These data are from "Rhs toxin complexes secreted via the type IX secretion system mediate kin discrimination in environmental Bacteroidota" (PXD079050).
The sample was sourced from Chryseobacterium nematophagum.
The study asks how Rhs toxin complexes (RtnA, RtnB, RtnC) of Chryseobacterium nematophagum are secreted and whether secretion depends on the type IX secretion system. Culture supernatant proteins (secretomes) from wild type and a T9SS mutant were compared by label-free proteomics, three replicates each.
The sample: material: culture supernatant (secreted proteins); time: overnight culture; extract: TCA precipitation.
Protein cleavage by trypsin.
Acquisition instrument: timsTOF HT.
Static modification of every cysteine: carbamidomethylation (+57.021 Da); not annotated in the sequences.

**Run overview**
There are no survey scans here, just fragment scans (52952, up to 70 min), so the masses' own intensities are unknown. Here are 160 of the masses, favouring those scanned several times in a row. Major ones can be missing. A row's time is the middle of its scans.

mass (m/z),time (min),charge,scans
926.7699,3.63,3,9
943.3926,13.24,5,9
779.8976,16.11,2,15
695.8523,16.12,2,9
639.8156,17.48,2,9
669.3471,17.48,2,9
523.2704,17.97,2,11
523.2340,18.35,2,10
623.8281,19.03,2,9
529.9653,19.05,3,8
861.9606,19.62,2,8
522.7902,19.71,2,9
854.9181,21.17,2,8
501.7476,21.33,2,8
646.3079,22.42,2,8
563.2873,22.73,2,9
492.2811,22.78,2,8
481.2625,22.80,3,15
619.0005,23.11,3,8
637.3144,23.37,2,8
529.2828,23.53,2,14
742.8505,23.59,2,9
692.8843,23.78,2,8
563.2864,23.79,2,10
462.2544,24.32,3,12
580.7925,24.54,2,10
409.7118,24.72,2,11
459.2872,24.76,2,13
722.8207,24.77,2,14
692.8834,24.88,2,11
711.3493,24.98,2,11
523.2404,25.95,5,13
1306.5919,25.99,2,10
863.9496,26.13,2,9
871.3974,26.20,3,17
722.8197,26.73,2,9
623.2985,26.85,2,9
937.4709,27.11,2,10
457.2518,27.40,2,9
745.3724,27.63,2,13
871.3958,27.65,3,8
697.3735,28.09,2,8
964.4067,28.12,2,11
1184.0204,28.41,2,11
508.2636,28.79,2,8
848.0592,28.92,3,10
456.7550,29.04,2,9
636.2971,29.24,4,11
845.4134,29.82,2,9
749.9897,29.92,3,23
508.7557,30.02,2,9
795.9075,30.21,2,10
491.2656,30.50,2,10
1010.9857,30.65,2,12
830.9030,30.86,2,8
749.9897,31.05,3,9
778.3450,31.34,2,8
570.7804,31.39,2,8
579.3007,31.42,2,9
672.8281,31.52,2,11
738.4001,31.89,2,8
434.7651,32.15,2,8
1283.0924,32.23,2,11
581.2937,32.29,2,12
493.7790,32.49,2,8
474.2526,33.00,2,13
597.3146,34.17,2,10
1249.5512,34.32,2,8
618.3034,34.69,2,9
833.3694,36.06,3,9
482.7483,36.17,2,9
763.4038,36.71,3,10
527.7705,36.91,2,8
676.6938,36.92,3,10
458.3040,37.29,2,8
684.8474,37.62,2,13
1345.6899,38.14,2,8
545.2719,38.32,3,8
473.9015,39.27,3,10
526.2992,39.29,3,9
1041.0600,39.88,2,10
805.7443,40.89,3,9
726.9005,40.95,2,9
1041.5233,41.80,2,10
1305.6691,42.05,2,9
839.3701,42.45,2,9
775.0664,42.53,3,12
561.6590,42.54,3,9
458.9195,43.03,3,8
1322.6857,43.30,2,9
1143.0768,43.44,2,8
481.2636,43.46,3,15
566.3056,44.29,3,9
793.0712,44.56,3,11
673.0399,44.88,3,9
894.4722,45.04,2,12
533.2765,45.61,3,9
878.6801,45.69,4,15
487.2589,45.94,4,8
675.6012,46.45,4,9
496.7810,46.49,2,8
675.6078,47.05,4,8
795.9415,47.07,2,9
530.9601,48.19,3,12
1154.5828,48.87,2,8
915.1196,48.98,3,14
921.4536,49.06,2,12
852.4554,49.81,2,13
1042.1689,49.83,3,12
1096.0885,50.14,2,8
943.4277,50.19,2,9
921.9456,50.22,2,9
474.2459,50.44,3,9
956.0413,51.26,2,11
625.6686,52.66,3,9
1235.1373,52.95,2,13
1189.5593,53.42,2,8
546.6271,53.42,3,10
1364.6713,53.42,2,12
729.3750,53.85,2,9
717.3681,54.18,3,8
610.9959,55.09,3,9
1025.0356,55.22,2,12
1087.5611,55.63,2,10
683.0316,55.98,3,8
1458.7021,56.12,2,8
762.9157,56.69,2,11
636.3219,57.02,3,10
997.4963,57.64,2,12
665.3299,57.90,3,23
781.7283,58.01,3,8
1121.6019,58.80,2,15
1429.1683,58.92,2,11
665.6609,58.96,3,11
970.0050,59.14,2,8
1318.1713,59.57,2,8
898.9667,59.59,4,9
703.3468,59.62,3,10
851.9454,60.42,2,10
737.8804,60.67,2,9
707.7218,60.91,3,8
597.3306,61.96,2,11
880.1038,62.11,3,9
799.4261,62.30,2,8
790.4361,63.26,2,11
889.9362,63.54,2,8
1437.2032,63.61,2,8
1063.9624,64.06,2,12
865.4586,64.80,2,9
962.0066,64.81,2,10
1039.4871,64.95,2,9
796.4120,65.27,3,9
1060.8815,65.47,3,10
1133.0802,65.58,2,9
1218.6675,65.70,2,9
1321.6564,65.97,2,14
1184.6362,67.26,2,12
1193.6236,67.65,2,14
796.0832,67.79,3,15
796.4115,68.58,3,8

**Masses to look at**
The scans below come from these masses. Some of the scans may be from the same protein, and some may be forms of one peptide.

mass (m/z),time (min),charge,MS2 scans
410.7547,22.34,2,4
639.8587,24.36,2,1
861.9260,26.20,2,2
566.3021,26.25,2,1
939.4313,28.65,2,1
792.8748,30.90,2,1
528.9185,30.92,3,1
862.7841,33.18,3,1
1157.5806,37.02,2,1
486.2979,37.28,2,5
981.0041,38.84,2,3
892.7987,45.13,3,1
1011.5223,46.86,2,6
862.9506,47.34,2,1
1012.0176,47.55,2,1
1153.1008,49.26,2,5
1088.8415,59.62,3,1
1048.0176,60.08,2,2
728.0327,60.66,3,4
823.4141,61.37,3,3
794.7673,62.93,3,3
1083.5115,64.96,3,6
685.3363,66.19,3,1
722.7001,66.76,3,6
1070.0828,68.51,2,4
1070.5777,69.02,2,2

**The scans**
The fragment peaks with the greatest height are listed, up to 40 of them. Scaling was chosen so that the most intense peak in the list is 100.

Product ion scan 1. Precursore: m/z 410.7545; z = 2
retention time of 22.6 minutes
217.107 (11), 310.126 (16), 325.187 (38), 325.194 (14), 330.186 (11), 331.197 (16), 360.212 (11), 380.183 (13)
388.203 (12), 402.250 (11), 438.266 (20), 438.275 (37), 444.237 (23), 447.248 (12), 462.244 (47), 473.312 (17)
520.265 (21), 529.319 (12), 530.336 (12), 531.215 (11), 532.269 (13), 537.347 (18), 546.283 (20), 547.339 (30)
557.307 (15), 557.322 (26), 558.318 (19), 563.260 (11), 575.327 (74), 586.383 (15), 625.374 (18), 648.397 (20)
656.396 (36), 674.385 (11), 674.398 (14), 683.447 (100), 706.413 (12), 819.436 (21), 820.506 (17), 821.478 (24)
Fragment matches: y4 = 473.312, y5 = 586.383, y6 = 683.447, b4 = 462.244, b5 = 575.327, b6 = 674.398, b2-H2O = 217.107, b3-H2O = 330.186, b4-H2O = 444.237, b5-H2O = 557.322, b6-H2O = 656.396, prec-NH3(2+) = 402.250, prec = 820.506, internal-PIN = 325.187
Interpretation: HPINLVK
Match confidence: secure, 99%

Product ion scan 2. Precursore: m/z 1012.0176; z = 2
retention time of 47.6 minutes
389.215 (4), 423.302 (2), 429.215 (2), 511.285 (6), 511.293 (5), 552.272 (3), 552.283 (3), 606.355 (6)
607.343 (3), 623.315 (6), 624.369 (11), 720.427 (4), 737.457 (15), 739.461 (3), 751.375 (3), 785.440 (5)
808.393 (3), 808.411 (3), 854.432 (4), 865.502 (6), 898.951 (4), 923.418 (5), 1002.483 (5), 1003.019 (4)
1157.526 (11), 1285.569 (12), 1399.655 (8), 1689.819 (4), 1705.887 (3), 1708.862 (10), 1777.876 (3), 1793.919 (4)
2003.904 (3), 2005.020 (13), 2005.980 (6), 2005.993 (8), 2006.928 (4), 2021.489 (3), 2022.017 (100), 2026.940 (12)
Fragment matches: y4 = 389.215, y5 = 552.283, y6 = 623.315, y8 = 751.375, y9 = 808.393, y10 = 923.418, y12 = 1157.526, y13 = 1285.569, y17(2+) = 854.432, b5 = 511.285, b6 = 624.369, b7 = 737.457, b8 = 865.502, y18-NH3 = 1777.876, b6-H2O = 606.355, b6-NH3 = 607.343, b7-NH3 = 720.427, prec-NH3(2+) = 1003.019, prec = 2022.017
Interpretation: LNSPVIIQFSN[Deamidated]GGAAYNAGK selected as M+1
Match confidence: uncertain, 60%
Other candidates: LNSPVIIQ[Deamidated]FSN[Deamidated]GGAAYNAGK, outside chance, 30%
A deamidated peptide is hard to tell from a heavier isotope of the unmodified one.

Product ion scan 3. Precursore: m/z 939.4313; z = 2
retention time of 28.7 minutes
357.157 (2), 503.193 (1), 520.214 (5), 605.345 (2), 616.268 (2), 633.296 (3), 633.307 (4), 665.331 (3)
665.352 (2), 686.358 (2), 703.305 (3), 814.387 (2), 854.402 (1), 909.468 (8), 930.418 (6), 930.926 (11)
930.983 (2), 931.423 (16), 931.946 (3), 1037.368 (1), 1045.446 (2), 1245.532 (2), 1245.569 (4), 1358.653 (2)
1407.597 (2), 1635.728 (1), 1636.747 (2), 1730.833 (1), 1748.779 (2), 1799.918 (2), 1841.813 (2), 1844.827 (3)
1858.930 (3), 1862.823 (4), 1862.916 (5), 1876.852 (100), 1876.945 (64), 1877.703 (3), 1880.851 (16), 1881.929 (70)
Fragment matches: y6 = 686.358, y8 = 930.418, y9 = 1045.446, y11 = 1245.569, y12 = 1358.653, y14 = 1635.728, b3 = 357.157, b4 = 520.214, b5 = 633.296, b4-NH3 = 503.193, b5-NH3 = 616.268, b6-NH3 = 703.305, b8-NH3 = 931.423, prec-NH3(2+) = 930.926
Interpretation: QNNYISIDDEHESVSK
Match confidence: probable, 90%

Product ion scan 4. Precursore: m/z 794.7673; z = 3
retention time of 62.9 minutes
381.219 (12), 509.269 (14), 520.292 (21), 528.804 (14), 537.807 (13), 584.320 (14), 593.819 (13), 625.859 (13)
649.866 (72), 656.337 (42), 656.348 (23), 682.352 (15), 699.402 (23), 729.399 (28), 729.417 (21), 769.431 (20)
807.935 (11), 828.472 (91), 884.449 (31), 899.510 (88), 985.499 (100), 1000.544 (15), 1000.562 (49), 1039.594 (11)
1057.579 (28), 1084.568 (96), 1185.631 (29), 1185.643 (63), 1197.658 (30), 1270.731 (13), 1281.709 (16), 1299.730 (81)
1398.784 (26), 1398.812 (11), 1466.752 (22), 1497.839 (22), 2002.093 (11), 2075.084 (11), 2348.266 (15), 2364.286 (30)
Fragment matches: y3 = 381.219, y4 = 509.269, y5 = 656.337, y6 = 769.431, y7 = 884.449, y8 = 985.499, y9 = 1084.568, y10 = 1197.658, b7 = 729.399, b8 = 828.472, b9 = 899.510, b10 = 1000.562, b11 = 1057.579, b12 = 1185.643, b13(2+) = 649.866, b14(2+) = 699.402, b19 = 2002.093, y13-NH3 = 1466.752, b5-NH3 = 584.320, b11-H2O(2+) = 520.292, b13-NH3 = 1281.709
Interpretation: SRIFPAGVATGQLVTDIFQYAK
Match confidence: secure, 99%

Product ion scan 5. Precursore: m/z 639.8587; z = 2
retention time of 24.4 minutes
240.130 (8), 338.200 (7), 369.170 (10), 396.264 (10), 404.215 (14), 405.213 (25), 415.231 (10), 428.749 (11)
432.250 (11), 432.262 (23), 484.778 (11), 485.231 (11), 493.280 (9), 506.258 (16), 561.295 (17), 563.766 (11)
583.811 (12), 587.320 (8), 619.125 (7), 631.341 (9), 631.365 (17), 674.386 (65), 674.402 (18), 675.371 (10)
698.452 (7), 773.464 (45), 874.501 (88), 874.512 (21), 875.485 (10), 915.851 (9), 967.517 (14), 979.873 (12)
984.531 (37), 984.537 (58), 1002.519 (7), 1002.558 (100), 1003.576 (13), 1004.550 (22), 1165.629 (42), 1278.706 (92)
Fragment matches: y3 = 432.262, y4 = 561.295, y5 = 674.386, y6 = 773.464, y7 = 874.501, y8 = 1002.558, y9 = 1165.629, b3 = 405.213, b4 = 506.258, y3-NH3 = 415.231, y7-H2O(2+) = 428.749, y8-H2O = 984.537, b5-H2O = 587.320, prec-NH3(2+) = 631.341, prec = 1278.706
Interpretation: IYQTVIEKER
Match confidence: secure, 99%

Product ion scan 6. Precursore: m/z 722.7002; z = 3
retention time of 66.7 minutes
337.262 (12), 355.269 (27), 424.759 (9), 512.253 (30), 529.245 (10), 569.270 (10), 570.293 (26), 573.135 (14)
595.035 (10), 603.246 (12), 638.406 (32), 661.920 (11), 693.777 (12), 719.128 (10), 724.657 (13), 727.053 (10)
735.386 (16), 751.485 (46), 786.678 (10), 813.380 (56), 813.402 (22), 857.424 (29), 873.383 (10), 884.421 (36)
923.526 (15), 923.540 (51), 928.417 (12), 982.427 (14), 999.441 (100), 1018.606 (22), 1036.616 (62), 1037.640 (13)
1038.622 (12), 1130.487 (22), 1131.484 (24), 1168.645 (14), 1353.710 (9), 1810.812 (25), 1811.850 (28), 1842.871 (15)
Fragment matches: y4 = 570.293, y6 = 813.380, y7 = 884.421, y8 = 999.441, y9 = 1130.487, y15 = 1811.850, b3 = 355.269, b5 = 638.406, b6 = 751.485, b8 = 923.540, b9 = 1036.616, b12 = 1353.710, y8-NH3 = 982.427, b3-H2O = 337.262, b7-H2O(2+) = 424.759, b9-H2O = 1018.606, internal-PWID = 512.253, internal-PWIDG = 569.270, y9 isotope = 1131.484
Interpretation: KLLPWIDGLMDANEEFFK
Match confidence: secure, 99%

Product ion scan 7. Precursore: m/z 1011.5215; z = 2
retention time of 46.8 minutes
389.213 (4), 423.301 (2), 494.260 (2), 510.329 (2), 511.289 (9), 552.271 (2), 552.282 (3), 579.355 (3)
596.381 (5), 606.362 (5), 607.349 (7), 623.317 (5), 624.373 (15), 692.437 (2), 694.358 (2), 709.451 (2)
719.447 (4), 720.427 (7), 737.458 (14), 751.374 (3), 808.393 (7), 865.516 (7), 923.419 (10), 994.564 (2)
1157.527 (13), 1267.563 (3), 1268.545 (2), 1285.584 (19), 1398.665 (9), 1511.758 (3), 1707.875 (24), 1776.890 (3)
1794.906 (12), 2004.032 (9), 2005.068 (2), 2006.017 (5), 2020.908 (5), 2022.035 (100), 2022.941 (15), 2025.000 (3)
Fragment matches: y4 = 389.213, y5 = 552.282, y6 = 623.317, y7 = 694.358, y8 = 751.374, y9 = 808.393, y10 = 923.419, y12 = 1157.527, y13 = 1285.584, y14 = 1398.665, y15 = 1511.758, y17 = 1707.875, y18 = 1794.906, b5 = 511.289, b6 = 624.373, b7 = 737.458, b8 = 865.516, y13-H2O = 1267.563, y18-H2O = 1776.890, b5-NH3 = 494.260, b6-H2O = 606.362, b6-NH3 = 607.349, b7-H2O = 719.447, b7-NH3 = 720.427, a6 = 596.381, prec = 2022.035, internal-PVII = 423.301
Interpretation: LNSPVIIQFSN[Deamidated]GGAAYNAGK
Match confidence: secure, 98%

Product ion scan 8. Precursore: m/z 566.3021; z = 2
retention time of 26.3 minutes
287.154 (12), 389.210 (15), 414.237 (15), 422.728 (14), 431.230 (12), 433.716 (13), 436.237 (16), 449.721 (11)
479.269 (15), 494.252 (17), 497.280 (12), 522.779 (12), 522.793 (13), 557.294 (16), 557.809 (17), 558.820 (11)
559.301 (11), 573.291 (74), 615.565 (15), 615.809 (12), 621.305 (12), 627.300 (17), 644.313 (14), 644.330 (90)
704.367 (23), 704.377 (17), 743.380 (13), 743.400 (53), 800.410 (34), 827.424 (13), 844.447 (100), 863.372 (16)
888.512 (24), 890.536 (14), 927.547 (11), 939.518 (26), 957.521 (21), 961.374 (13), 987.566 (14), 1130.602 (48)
Fragment matches: y3 = 436.237, y4 = 573.291, y5 = 644.330, y6 = 743.400, y7 = 844.447, y7(2+) = 422.728, y8 = 957.521, y8(2+) = 479.269, y9(2+) = 522.779, b4 = 389.210, b6 = 559.301, y5-NH3 = 627.300, y7-NH3 = 827.424, y8-H2O = 939.518, prec-H2O(2+) = 557.294
Interpretation: SSITVAHFNR
Match confidence: secure, 99%

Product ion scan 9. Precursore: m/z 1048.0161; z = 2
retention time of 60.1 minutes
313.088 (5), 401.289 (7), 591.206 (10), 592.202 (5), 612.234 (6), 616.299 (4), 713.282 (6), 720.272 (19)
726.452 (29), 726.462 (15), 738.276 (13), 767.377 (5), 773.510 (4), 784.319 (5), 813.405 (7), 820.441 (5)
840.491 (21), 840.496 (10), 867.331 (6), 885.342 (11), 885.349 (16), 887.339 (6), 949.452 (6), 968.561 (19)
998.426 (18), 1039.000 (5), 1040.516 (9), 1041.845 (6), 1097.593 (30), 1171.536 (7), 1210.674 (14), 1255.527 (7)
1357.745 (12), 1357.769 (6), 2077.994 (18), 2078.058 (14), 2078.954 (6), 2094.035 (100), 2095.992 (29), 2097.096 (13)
Fragment matches: y3 = 401.289, y6 = 726.452, y7 = 840.496, y8 = 968.561, y9 = 1097.593, y10 = 1210.674, y11 = 1357.745, b5 = 591.206, b6 = 738.276, b7 = 885.342, b8 = 998.426, b10 = 1255.527, b6-H2O = 720.272, b7-H2O = 867.331, prec-H2O(2+) = 1039.000
Interpretation: DMQDTFFIEQNPDILLR
Match confidence: secure, 99%

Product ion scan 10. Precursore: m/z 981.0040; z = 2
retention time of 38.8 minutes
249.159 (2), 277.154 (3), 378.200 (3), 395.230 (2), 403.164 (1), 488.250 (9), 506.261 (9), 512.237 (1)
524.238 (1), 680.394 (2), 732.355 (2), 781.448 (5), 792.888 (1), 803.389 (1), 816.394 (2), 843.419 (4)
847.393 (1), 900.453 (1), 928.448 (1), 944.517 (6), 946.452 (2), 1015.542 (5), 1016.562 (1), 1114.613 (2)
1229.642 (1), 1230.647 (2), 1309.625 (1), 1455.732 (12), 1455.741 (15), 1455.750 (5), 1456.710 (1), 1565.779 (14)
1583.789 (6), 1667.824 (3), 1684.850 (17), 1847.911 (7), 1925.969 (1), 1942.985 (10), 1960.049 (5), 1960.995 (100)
Fragment matches: y5 = 680.394, y6 = 781.448, y7 = 944.517, y8 = 1015.542, y9 = 1114.613, y10 = 1229.642, y12 = 1455.741, y13 = 1583.789, y14 = 1684.850, y15 = 1847.911, b2 = 277.154, b3 = 378.200, b4 = 506.261, b6 = 732.355, b7 = 847.393, b8 = 946.452, y13-H2O = 1565.779, y14-NH3 = 1667.824, b4-H2O = 488.250, b8-H2O = 928.448, a2 = 249.159, prec = 1960.995, internal-PEDVA = 512.237, y10 isotope = 1230.647
Interpretation: LYTQPEDVAYTYEKLK
Match confidence: secure, 99%

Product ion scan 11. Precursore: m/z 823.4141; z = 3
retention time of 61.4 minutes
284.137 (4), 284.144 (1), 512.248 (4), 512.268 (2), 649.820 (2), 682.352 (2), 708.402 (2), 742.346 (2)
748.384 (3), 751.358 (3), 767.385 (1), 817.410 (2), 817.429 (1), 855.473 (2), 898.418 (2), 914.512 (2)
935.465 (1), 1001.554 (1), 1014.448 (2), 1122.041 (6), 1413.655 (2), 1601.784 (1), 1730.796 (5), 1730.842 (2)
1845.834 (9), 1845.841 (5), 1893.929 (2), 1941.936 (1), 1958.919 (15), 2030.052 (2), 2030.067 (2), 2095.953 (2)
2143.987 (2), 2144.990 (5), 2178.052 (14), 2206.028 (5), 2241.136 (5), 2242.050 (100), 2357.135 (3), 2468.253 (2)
Fragment matches: y6 = 708.402, y7 = 855.473, y11(2+) = 649.820, y12 = 1413.655, y15 = 1730.796, y16 = 1845.834, y17 = 1958.919, y18 = 2144.990, y19 = 2242.050, y19-CH4SO = 2178.052, prec-H2O(3+) = 817.410, internal-PW = 284.137, internal-PWID = 512.248, internal-PWIDGL = 682.352
Interpretation: LLPWIDGLM[Oxidation]DANEEFFKQTGK
Match confidence: probable, 90%

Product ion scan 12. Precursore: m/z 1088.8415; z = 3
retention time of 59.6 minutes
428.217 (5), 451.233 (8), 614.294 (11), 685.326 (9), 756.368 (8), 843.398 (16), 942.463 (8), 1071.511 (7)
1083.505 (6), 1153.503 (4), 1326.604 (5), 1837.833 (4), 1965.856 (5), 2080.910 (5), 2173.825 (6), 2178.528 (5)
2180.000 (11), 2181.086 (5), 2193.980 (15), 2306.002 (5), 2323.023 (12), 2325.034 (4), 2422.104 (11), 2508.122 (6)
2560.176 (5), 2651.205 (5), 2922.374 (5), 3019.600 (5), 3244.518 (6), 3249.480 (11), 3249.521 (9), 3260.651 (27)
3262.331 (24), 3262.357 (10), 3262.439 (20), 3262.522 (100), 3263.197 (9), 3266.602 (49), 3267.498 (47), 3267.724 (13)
Fragment matches: y3 = 451.233, y4 = 614.294, y5 = 685.326, y6 = 756.368, y7 = 843.398, y8 = 942.463, y9 = 1071.511, b16 = 1837.833, b18 = 2080.910, b19 = 2193.980, b20 = 2323.023, b21 = 2422.104, b24 = 2651.205, b20-NH3 = 2306.002, b20-NH3(2+) = 1153.503
Interpretation: SLYSSHM[Oxidation]LDLSEESLEENLEVSAAYFER
Match confidence: probable, 90%

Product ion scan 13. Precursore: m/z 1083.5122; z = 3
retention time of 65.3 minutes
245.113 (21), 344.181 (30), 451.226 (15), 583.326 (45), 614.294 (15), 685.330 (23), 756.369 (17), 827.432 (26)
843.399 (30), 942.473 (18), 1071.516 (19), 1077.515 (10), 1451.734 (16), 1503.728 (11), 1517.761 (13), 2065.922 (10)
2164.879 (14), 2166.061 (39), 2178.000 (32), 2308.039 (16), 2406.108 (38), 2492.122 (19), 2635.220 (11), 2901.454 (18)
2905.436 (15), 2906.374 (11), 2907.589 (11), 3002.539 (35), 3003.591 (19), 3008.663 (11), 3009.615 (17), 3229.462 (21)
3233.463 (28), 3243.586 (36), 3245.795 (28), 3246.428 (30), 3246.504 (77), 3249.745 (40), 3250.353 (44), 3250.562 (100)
Compared with scan 12, the neutral mass is about 15.99 Da lighter. The peaks in common include scan 12's y4, y5, y6, y7, y8 and y9. Moved by the same mass: that scan's b19 to 2178.000, b21 to 2406.108, b24 to 2635.220.
Fragment matches: y4 = 614.294, y5 = 685.330, y6 = 756.369, y7 = 843.399, y8 = 942.473, y9 = 1071.516, b4 = 451.226, b19 = 2178.000, b21 = 2406.108, b24 = 2635.220, prec-H2O(3+) = 1077.515
Interpretation: SLYSSHMLDLSEESLEENLEVSAAYFER
Match confidence: probable, 90%

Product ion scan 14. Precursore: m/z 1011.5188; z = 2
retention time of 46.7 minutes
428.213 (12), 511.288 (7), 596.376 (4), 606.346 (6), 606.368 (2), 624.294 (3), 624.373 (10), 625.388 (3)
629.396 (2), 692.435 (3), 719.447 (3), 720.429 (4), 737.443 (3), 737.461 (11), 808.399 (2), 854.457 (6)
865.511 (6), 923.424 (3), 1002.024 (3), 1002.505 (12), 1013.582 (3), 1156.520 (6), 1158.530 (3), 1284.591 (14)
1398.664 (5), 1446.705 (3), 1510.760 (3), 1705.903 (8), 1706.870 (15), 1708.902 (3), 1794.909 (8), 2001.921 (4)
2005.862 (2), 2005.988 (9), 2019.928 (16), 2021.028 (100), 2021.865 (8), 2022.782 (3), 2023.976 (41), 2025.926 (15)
Same precursor as scan 7 and at about the same time. The peaks in common include that scan's b5, b6, b7, b8, y9, y10, y14 and y18.
Fragment matches: y9 = 808.399, y10 = 923.424, y14 = 1398.664, y18 = 1794.909, b5 = 511.288, b6 = 624.373, b7 = 737.461, b8 = 865.511, b6-H2O = 606.368, b7-H2O = 719.447, b7-NH3 = 720.429, a6 = 596.376, prec-H2O(2+) = 1002.505
Interpretation: LNSPVIIQFSN[Deamidated]GGAAYNAGK
Match confidence: favoured, 75%
Other candidates: LNSPVIIQFSNGGAAYN[Deamidated]AGK, outside chance, 5%; another sequence or form, outside chance, 20%
The fragments leave the site open.

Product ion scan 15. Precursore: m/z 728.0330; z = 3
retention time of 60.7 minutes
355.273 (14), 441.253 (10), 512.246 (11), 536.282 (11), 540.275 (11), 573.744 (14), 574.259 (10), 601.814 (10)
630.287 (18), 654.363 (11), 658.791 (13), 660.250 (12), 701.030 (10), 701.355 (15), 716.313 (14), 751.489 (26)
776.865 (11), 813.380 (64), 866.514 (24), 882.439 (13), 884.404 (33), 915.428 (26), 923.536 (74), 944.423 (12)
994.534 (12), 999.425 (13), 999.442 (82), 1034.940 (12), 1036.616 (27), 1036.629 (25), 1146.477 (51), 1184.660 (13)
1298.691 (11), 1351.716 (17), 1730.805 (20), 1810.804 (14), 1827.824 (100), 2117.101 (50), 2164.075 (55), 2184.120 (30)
Against scan 6, the neutral mass is about 16.00 Da heavier. The peaks in common include that scan's b3, b6, b8, b9, y6, y7 and y8. Shifted by that mass: that scan's y9 to 1146.477, y15 to 1827.824.
Fragment matches: y3 = 441.253, y6 = 813.380, y7 = 884.404, y8 = 999.442, y9 = 1146.477, y9(2+) = 573.744, y10(2+) = 630.287, y11(2+) = 658.791, y12(2+) = 716.313, y14 = 1730.805, y15 = 1827.824, b3 = 355.273, b6 = 751.489, b7 = 866.514, b8 = 923.536, b9 = 1036.616, b11 = 1298.691, y15-NH3 = 1810.804, b12-H2O = 1351.716
Interpretation: KLLPWIDGLM[Oxidation]DANEEFFK
Match confidence: secure, 99%

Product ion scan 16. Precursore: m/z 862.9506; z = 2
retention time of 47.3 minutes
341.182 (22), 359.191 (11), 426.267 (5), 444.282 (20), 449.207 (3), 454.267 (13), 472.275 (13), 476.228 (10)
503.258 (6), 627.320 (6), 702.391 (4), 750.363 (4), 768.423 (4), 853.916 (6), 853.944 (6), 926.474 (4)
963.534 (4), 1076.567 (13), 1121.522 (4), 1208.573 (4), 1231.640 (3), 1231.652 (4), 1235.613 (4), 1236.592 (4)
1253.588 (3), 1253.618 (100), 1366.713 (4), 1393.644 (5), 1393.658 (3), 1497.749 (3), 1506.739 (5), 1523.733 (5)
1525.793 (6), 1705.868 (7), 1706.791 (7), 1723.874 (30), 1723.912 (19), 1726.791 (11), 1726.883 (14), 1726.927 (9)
Fragment matches: y4 = 503.258, y7 = 926.474, y10 = 1253.618, y10(2+) = 627.320, y11 = 1366.713, b4 = 359.191, b5 = 472.275, y10-H2O = 1235.613, y10-NH3 = 1236.592, y13-H2O = 1506.739, b4-H2O = 341.182, b5-H2O = 454.267, a5 = 444.282, prec-H2O(2+) = 853.944
Interpretation: SITGIPETYFLNQNK
Match confidence: probable, 90%

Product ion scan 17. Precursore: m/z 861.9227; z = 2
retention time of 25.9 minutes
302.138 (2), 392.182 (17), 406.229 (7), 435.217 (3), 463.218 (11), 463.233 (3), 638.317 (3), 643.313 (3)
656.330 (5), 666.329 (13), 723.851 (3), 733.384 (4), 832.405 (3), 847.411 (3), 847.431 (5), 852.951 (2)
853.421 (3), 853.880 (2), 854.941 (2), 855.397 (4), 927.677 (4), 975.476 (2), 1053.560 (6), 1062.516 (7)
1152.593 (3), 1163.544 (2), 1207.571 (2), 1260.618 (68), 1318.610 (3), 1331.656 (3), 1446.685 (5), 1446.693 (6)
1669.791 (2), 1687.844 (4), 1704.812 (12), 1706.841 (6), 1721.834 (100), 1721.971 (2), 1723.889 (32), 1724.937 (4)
Fragment matches: y4 = 406.229, y7 = 733.384, y8 = 847.431, y10 = 1062.516, y12 = 1260.618, y13 = 1331.656, y13(2+) = 666.329, y14 = 1446.685, y14(2+) = 723.851, b3 = 392.182, b4 = 463.218, b6-H2O = 643.313
Interpretation: YLDAPTSQNNNVTTGK
Match confidence: secure, 99%

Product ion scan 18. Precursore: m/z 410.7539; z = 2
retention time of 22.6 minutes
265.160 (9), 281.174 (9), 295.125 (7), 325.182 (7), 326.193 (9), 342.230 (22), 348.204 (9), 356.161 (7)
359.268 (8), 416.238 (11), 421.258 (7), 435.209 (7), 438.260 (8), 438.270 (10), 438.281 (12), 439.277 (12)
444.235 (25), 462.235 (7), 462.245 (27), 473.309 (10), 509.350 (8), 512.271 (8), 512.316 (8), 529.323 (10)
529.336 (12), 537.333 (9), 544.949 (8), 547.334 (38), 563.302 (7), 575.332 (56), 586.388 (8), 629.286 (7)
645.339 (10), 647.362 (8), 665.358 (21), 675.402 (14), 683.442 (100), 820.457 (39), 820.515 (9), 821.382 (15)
Same precursor as scan 1 and at about the same time. The peaks in common include scan 1's b4, b5, y4, y5 and y6.
Fragment matches: y3 = 359.268, y4 = 473.309, y5 = 586.388, y6 = 683.442, y6(2+) = 342.230, b3 = 348.204, b4 = 462.245, b5 = 575.332, b4-H2O = 444.235, a5 = 547.334, internal-PINL = 438.270
Interpretation: HPINLVK
Match confidence: secure, 98%

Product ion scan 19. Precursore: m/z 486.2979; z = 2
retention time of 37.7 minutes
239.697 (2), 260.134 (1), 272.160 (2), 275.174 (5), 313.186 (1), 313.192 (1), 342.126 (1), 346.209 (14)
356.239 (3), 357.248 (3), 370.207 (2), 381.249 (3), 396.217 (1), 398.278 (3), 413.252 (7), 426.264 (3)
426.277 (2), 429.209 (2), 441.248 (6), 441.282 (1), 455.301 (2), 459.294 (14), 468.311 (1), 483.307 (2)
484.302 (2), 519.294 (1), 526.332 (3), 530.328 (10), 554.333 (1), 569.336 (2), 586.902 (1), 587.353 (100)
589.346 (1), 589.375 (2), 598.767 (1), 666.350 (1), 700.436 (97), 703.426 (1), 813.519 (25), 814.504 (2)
Fragment matches: y3 = 275.174, y4 = 346.209, y5 = 459.294, y6 = 530.328, y7 = 587.353, y8 = 700.436, y9 = 813.519, b3 = 272.160, internal-GAIA = 313.186
Interpretation: SAILGAIAGAK
Match confidence: secure, 99%

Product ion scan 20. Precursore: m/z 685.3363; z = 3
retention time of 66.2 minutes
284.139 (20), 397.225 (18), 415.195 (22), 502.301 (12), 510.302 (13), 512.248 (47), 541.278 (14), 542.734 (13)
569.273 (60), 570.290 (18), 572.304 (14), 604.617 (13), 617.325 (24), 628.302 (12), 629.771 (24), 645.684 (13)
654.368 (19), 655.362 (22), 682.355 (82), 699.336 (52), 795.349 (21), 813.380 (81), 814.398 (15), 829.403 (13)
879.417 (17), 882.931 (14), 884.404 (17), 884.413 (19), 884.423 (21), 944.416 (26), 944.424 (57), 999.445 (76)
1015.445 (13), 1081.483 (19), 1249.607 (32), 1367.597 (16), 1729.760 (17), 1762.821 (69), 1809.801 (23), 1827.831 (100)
Relative to scan 15, this peptide measures about 128.09 Da lighter. Shared peaks include scan 15's y6, y7, y8 and y15.
Fragment matches: y4 = 570.290, y5 = 699.336, y6 = 813.380, y7 = 884.413, y8 = 999.445, y15 = 1827.831, b4 = 510.302, y15-H2O = 1809.801, internal-LPW = 397.225, internal-WID = 415.195, internal-PWID = 512.248, internal-PWIDG = 569.273, internal-PWIDGL = 682.355
Interpretation: LLPWIDGLM[Oxidation]DANEEFFK
Match confidence: probable, 90%

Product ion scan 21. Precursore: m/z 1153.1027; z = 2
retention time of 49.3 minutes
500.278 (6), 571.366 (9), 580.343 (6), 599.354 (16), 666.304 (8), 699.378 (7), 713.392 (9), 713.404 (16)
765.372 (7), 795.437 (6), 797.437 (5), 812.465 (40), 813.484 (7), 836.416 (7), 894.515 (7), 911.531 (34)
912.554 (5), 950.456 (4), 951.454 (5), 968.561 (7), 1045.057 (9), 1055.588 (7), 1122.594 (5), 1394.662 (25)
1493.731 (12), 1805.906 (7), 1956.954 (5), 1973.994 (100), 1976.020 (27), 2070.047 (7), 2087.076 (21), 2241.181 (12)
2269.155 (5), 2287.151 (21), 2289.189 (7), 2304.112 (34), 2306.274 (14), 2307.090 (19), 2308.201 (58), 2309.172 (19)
Fragment matches: y6 = 666.304, y7 = 765.372, y8 = 836.416, y9 = 950.456, y14 = 1394.662, y15 = 1493.731, y18 = 1805.906, y20 = 1973.994, y21 = 2087.076, b5 = 500.278, b6 = 599.354, b7 = 713.404, b8 = 812.465, b9 = 911.531, b10 = 968.561, b11 = 1055.588, y20-NH3 = 1956.954, b8-NH3 = 795.437, b9-NH3 = 894.515, b21-H2O = 2070.047, internal-PAVNVV = 580.343, y9 isotope = 951.454
Interpretation: FALPAVNVVGSSNVNAVM[Oxidation]ETAAK
Match confidence: secure, 99%

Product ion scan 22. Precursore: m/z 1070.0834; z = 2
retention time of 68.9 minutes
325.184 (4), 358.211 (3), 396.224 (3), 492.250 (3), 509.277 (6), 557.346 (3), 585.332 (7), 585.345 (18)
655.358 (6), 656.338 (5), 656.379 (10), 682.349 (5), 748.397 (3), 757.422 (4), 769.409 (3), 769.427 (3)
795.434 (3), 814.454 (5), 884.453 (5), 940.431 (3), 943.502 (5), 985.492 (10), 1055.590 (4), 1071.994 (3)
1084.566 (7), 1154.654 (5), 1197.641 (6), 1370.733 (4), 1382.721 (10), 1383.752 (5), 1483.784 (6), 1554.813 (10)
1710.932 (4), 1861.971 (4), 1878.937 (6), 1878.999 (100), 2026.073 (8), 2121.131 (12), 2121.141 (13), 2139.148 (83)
Against scan 4, this peptide measures about 243.13 Da lighter. Recurring here: that scan's y4, y5, y6, y7, y8, y9 and y10. Moved by the same mass: that scan's b8 to 585.345 (b6 here), b9 to 656.379 (b7 here), b10 to 757.422 (b8 here), b11 to 814.454 (b9 here).
Fragment matches: y4 = 509.277, y5 = 656.338, y6 = 769.427, y7 = 884.453, y8 = 985.492, y9 = 1084.566, y10 = 1197.641, y12 = 1382.721, y13 = 1483.784, y14 = 1554.813, y16 = 1710.932, y18 = 1878.999, y19 = 2026.073, b3 = 358.211, b6 = 585.345, b7 = 656.379, b8 = 757.422, b9 = 814.454, b11 = 1055.590, b12 = 1154.654, b14 = 1370.733, y4-NH3 = 492.250, y14-NH3(2+) = 769.409, y18-NH3 = 1861.971, a6 = 557.346, prec = 2139.148, internal-PAGVA = 396.224
Interpretation: IFPAGVATGQLVTDIFQYAK
Match confidence: secure, 99%

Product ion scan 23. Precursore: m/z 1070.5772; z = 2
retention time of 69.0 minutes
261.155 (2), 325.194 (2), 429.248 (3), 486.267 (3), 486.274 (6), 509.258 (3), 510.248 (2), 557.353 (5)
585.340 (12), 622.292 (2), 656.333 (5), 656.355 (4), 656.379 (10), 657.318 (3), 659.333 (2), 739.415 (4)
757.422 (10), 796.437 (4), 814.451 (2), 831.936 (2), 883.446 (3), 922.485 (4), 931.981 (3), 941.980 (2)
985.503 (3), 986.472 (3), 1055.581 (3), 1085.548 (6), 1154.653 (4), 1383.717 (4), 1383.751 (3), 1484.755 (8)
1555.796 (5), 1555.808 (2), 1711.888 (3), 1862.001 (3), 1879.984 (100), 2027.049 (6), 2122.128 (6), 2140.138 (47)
Relative to scan 22, this peptide measures about 0.99 Da heavier. Shared peaks include that scan's b6, b7, b8, b9, b11 and b12. Moved by the same mass: scan 22's y5 to 657.318, y8 to 986.472, y9 to 1085.548, y12 to 1383.717, y13 to 1484.755.
Fragment matches: y4 = 510.248, y5 = 657.318, y8 = 986.472, y9 = 1085.548, y12 = 1383.717, y13 = 1484.755, y14 = 1555.796, y16 = 1711.888, y18 = 1879.984, y19 = 2027.049, b2 = 261.155, b4 = 429.248, b5 = 486.274, b6 = 585.340, b7 = 656.379, b8 = 757.422, b9 = 814.451, b11 = 1055.581, b12 = 1154.653, y17-NH3(2+) = 883.446, y18-H2O = 1862.001, y18-NH3(2+) = 931.981, b8-H2O = 739.415, b9-H2O = 796.437, prec = 2140.138
Interpretation: IFPAGVATGQLVTDIFQ[Deamidated]YAK
Match confidence: probable, 95%

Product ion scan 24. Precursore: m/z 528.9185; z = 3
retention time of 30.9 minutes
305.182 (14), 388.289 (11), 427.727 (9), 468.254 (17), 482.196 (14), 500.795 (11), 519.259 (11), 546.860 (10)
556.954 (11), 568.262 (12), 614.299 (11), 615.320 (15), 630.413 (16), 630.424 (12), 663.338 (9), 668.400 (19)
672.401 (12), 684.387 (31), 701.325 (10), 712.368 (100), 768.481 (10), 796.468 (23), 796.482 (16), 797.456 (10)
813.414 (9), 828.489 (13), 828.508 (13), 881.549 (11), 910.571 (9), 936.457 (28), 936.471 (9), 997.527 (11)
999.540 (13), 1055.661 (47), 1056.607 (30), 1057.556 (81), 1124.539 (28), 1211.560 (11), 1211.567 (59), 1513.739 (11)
Fragment matches: y3 = 305.182, y4 = 468.254, y5 = 615.320, y6 = 712.368, y8 = 936.457, y9(2+) = 519.259, y10 = 1124.539, y11 = 1211.567
Interpretation: MEISSTSHPFYTGK
Match confidence: secure, 99%

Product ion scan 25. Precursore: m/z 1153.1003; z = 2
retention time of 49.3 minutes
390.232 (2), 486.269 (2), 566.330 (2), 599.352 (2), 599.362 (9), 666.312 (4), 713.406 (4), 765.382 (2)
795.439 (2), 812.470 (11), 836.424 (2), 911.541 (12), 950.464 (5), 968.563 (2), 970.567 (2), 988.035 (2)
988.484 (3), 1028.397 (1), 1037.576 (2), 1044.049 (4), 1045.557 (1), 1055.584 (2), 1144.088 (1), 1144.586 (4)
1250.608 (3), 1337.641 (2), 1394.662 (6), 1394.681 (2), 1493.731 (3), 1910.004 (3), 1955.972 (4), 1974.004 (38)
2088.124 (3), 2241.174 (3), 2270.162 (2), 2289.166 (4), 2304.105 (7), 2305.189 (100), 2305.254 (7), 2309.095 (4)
The same precursor as scan 21 and at about the same time. The peaks in common include that scan's b11, y6, y7, y8, y9, y14, y15 and y20.
Fragment matches: y4 = 390.232, y6 = 666.312, y7 = 765.382, y8 = 836.424, y9 = 950.464, y12 = 1250.608, y13 = 1337.641, y14 = 1394.662, y15 = 1493.731, y20 = 1974.004, y21(2+) = 1044.049, b6 = 599.352, b7 = 713.406, b8 = 812.470, b9 = 911.541, b10 = 968.563, b11 = 1055.584, y20-CH4SO = 1910.004, y20-H2O = 1955.972, b8-NH3 = 795.439, b11-H2O = 1037.576, prec-H2O(2+) = 1144.088, prec-NH3(2+) = 1144.586, prec = 2305.189
Interpretation: FALPAVNVVGSSNVNAVM[Oxidation]ETAAK
Match confidence: secure, 99%

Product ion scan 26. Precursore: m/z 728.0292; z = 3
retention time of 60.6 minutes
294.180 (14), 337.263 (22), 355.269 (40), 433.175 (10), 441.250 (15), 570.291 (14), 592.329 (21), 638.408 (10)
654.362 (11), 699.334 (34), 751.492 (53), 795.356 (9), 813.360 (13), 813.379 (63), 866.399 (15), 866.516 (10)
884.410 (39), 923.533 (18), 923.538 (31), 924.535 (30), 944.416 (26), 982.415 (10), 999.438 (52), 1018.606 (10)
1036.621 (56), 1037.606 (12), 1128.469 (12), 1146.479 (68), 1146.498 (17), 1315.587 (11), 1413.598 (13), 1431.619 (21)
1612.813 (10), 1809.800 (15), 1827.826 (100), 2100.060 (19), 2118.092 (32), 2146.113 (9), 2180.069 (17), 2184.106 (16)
The same precursor as scan 15 and at about the same time. The peaks in common include that scan's b8, b9, y3, y6, y7, y8, y9 and y15.
Fragment matches: y2 = 294.180, y3 = 441.250, y4 = 570.291, y5 = 699.334, y6 = 813.379, y7 = 884.410, y8 = 999.438, y9 = 1146.479, y12 = 1431.619, y15 = 1827.826, b3 = 355.269, b5 = 638.408, b6 = 751.492, b7 = 866.516, b8 = 923.533, b9 = 1036.621, b10(2+) = 592.329, b14 = 1612.813, y6-H2O = 795.356, y7-H2O = 866.399, y8-NH3 = 982.415, y9-H2O = 1128.469, y12-H2O = 1413.598, y15-H2O = 1809.800, b3-H2O = 337.263, b9-H2O = 1018.606, internal-DGLM[Oxidation] = 433.175
Interpretation: KLLPWIDGLM[Oxidation]DANEEFFK
Match confidence: probable, 90%

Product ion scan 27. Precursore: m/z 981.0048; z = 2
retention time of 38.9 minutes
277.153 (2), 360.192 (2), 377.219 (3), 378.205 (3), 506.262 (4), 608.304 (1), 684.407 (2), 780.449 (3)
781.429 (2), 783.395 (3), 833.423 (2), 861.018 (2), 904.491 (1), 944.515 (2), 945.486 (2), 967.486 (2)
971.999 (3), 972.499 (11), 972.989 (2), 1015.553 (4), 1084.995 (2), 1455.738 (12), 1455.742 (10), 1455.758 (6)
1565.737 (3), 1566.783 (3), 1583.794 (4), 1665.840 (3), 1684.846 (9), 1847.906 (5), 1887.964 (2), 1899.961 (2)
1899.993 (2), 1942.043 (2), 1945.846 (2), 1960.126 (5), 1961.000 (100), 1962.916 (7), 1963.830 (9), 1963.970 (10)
The same precursor as scan 10 and at about the same time. Shared peaks include scan 10's b3, b4, y7, y8, y12, y13, y14 and y15.
Fragment matches: y7 = 944.515, y8 = 1015.553, y12 = 1455.738, y13 = 1583.794, y14 = 1684.846, y15 = 1847.906, b2 = 277.153, b3 = 378.205, b4 = 506.262, y13-NH3 = 1566.783, y13-H2O(2+) = 783.395, b3-H2O = 360.192, prec-H2O(2+) = 971.999, prec-NH3(2+) = 972.499, prec = 1961.000
Interpretation: LYTQPEDVAYTYEKLK
Match confidence: probable, 90%

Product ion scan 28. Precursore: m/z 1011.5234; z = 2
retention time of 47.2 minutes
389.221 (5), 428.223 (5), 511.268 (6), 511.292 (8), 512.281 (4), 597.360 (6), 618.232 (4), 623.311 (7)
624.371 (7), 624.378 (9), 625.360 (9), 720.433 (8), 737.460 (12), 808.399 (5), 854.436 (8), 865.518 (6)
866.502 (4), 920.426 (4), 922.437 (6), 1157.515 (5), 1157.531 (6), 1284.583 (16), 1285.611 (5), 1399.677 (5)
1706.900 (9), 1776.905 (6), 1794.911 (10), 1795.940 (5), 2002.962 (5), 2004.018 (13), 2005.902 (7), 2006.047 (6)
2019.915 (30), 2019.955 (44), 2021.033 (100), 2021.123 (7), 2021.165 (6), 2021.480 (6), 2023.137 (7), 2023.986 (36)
The same precursor as scan 7 and at about the same time. Recurring here: that scan's b6, b7, b8, y4, y6, y9, y12 and y18.
Fragment matches: y4 = 389.221, y6 = 623.311, y9 = 808.399, y12 = 1157.515, y17(2+) = 854.436, y18 = 1794.911, b5 = 511.292, b6 = 624.371, b7 = 737.460, b8 = 865.518, y18-H2O = 1776.905, b7-NH3 = 720.433
Interpretation: LNSPVIIQFSN[Deamidated]GGAAYNAGK
Match confidence: favoured, 65%
Other candidates: LNSPVIIQFSNGGAAYNAGK selected as M+1, outside chance, 15%; another sequence or form, outside chance, 20%

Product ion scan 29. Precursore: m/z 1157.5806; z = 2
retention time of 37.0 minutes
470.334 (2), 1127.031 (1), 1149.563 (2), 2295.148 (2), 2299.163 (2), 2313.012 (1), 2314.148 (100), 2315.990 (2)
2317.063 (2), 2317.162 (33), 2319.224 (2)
Fragment matches: y4 = 470.334, prec = 2314.148
Interpretation: STAETKDTIQYEGQEYPLIK
Match confidence: uncertain, 60%
Other candidates: another sequence or form, uncertain, 40%

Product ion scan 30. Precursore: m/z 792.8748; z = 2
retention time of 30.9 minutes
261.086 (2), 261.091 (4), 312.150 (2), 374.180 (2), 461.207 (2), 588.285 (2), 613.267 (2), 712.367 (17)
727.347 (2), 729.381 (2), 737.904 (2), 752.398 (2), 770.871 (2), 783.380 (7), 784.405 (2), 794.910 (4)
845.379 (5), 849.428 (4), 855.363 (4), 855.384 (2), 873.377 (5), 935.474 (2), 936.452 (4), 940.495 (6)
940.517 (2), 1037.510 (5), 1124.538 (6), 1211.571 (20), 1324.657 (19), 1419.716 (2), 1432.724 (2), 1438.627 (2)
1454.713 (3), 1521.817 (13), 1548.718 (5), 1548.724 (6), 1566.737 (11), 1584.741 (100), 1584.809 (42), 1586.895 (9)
The same neutral mass as scan 24, at another charge and at about the same time. Shared peaks include that scan's y6, y8, y10 and y11.
Fragment matches: y6 = 712.367, y7 = 849.428, y8 = 936.452, y9 = 1037.510, y10 = 1124.538, y11 = 1211.571, y12 = 1324.657, y13(2+) = 727.347, b2 = 261.091, b3 = 374.180, b4 = 461.207, b8 = 873.377, b13 = 1438.627, b8-H2O = 855.363, a8 = 845.379, prec = 1584.741
Interpretation: MEISSTSHPFYTGK
Match confidence: secure, 99%

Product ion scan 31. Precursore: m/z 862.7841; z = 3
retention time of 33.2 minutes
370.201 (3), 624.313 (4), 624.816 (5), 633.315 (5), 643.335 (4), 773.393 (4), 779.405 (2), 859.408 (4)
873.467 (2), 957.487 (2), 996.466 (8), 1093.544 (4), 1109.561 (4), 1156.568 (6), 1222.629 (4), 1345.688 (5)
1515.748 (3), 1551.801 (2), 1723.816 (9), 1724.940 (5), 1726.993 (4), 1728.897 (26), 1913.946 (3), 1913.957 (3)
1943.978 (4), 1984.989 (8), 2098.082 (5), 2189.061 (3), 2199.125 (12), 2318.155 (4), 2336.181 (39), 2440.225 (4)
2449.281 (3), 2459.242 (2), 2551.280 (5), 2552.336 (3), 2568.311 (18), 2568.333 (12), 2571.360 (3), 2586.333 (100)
Fragment matches: y5 = 643.335, y7 = 859.408, y8 = 996.466, y9 = 1109.561, y10 = 1222.629, y17 = 1913.957, y17(2+) = 957.487, y18 = 1984.989, y19 = 2098.082, y20 = 2199.125, y21 = 2336.181, y22 = 2449.281, b8 = 873.467, b10 = 1093.544, b12(2+) = 633.315, b18 = 1943.978, b21(2+) = 1156.568, b22 = 2440.225, y21-H2O = 2318.155, b3-H2O = 370.201, b12-H2O(2+) = 624.313, prec = 2586.333, b12-H2O(2+) isotope = 624.816
Interpretation: HIHTLAEAYGATVILHTDHCAKK
Match confidence: secure, 99%

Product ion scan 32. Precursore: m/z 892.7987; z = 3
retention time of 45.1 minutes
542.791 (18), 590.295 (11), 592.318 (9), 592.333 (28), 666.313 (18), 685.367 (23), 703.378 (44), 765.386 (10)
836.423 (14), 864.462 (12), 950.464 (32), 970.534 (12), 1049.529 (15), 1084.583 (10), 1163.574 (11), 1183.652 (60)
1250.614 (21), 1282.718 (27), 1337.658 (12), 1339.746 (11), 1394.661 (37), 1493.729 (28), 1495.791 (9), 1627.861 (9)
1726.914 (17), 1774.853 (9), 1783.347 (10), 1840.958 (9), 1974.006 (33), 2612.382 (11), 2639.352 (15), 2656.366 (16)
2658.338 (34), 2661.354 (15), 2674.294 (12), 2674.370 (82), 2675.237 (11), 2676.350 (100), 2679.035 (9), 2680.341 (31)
Compared with scan 21, the neutral mass is about 371.18 Da heavier. Recurring here: that scan's y6, y7, y8, y9, y14, y15 and y20. Moved by the same mass: that scan's b6 to 970.534 (b9 here), b7 to 1084.583 (b10 here), b8 to 1183.652 (b11 here), b9 to 1282.718 (b12 here), b10 to 1339.746 (b13 here).
Fragment matches: y6 = 666.313, y7 = 765.386, y8 = 836.423, y9 = 950.464, y10 = 1049.529, y11 = 1163.574, y12 = 1250.614, y13 = 1337.658, y14 = 1394.661, y15 = 1493.729, y20 = 1974.006, b5 = 590.295, b6 = 703.378, b9 = 970.534, b10 = 1084.583, b10(2+) = 542.791, b11 = 1183.652, b11(2+) = 592.333, b12 = 1282.718, b13 = 1339.746, b16 = 1627.861, b17 = 1726.914, b18 = 1840.958, b6-H2O = 685.367, b15-H2O = 1495.791
Interpretation: ENKFALPAVNVVGSSNVNAVM[Oxidation]ETAAK
Match confidence: secure, 99%

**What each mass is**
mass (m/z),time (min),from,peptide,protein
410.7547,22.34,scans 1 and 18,HPINLVK,pheS
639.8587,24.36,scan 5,IYQTVIEKER,pyrG
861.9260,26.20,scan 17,YLDAPTSQNNNVTTGK,pyrG
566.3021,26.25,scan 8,SSITVAHFNR,Alpha-mannosidase (A0A3M7LCE4)
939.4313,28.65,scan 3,QNNYISIDDEHESVSK,Alpha-mannosidase (A0A3M7LCE4)
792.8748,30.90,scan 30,MEISSTSHPFYTGK,rpmE2
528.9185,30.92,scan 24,MEISSTSHPFYTGK,rpmE2
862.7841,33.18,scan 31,HIHTLAEAYGATVILHTDHCAKK,Fructose-bisphosphate aldolase (A0A3M7LDN2)
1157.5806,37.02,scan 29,STAETKDTIQYEGQEYPLIK (uncertain),"rpmE2, if the peptide is right"
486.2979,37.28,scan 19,SAILGAIAGAK,Fructose-bisphosphate aldolase (A0A3M7LDN2)
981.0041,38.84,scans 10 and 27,LYTQPEDVAYTYEKLK,Fructose-bisphosphate aldolase (A0A3M7LDN2)
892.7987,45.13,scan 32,ENKFALPAVNVVGSSNVNAVM[Oxidation]ETAAK,Fructose-bisphosphate aldolase (A0A3M7LDN2)
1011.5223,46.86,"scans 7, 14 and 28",LNSPVIIQFSN[Deamidated]GGAAYNAGK,Fructose-bisphosphate aldolase (A0A3M7LDN2)
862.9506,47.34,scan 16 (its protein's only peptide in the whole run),SITGIPETYFLNQNK,FAD-binding oxidoreductase (A0A3M7L9D4) (rests on one peptide)
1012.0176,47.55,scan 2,LNSPVIIQFSN[Deamidated]GGAAYNAGK selected as M+1 (uncertain),Fructose-bisphosphate aldolase (A0A3M7LDN2)
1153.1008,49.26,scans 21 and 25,FALPAVNVVGSSNVNAVM[Oxidation]ETAAK,Fructose-bisphosphate aldolase (A0A3M7LDN2)
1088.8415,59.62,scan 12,SLYSSHM[Oxidation]LDLSEESLEENLEVSAAYFER,Fructose-bisphosphate aldolase (A0A3M7LDN2)
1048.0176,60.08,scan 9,DMQDTFFIEQNPDILLR,pheS
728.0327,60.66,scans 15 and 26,KLLPWIDGLM[Oxidation]DANEEFFK,Fructose-bisphosphate aldolase (A0A3M7LDN2)
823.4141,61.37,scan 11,LLPWIDGLM[Oxidation]DANEEFFKQTGK,Fructose-bisphosphate aldolase (A0A3M7LDN2)
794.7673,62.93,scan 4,SRIFPAGVATGQLVTDIFQYAK,Fructose-bisphosphate aldolase (A0A3M7LDN2)
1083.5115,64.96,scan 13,SLYSSHMLDLSEESLEENLEVSAAYFER,Fructose-bisphosphate aldolase (A0A3M7LDN2)
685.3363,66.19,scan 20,LLPWIDGLM[Oxidation]DANEEFFK,Fructose-bisphosphate aldolase (A0A3M7LDN2)
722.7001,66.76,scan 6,KLLPWIDGLMDANEEFFK,Fructose-bisphosphate aldolase (A0A3M7LDN2)
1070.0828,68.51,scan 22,IFPAGVATGQLVTDIFQYAK,Fructose-bisphosphate aldolase (A0A3M7LDN2)
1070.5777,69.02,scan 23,IFPAGVATGQLVTDIFQ[Deamidated]YAK,Fructose-bisphosphate aldolase (A0A3M7LDN2)

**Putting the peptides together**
- Scans 1, 9 and 18: 2 peptides of Phenylalanine--tRNA ligase alpha subunit (pheS, A0A3M7TI50). These scans cover residues 101-107 and 147-163 of its 336 residues.
- Scans 2, 4, 6, 7, 10, 11, 12, 13, 15, 19, 20, 21, 22, 23, 25, 26, 27, 31 and 32: 12 peptides of Fructose-bisphosphate aldolase (D1632_02470, A0A3M7LDN2). These scans cover residues 2-69, 78-160 and 192-207 of its 356 residues. Scans 14 and 28 may belong here too.
- Scans 3 and 8: 2 peptides of Alpha-mannosidase (D1632_06990, A0A3M7LCE4). These scans cover residues 435-450 and 766-775 of its 932 residues.
- Scans 5 and 17: 2 peptides of CTP synthase (pyrG, A0A3M7L7K0). These scans cover residues 82-107 of its 535 residues.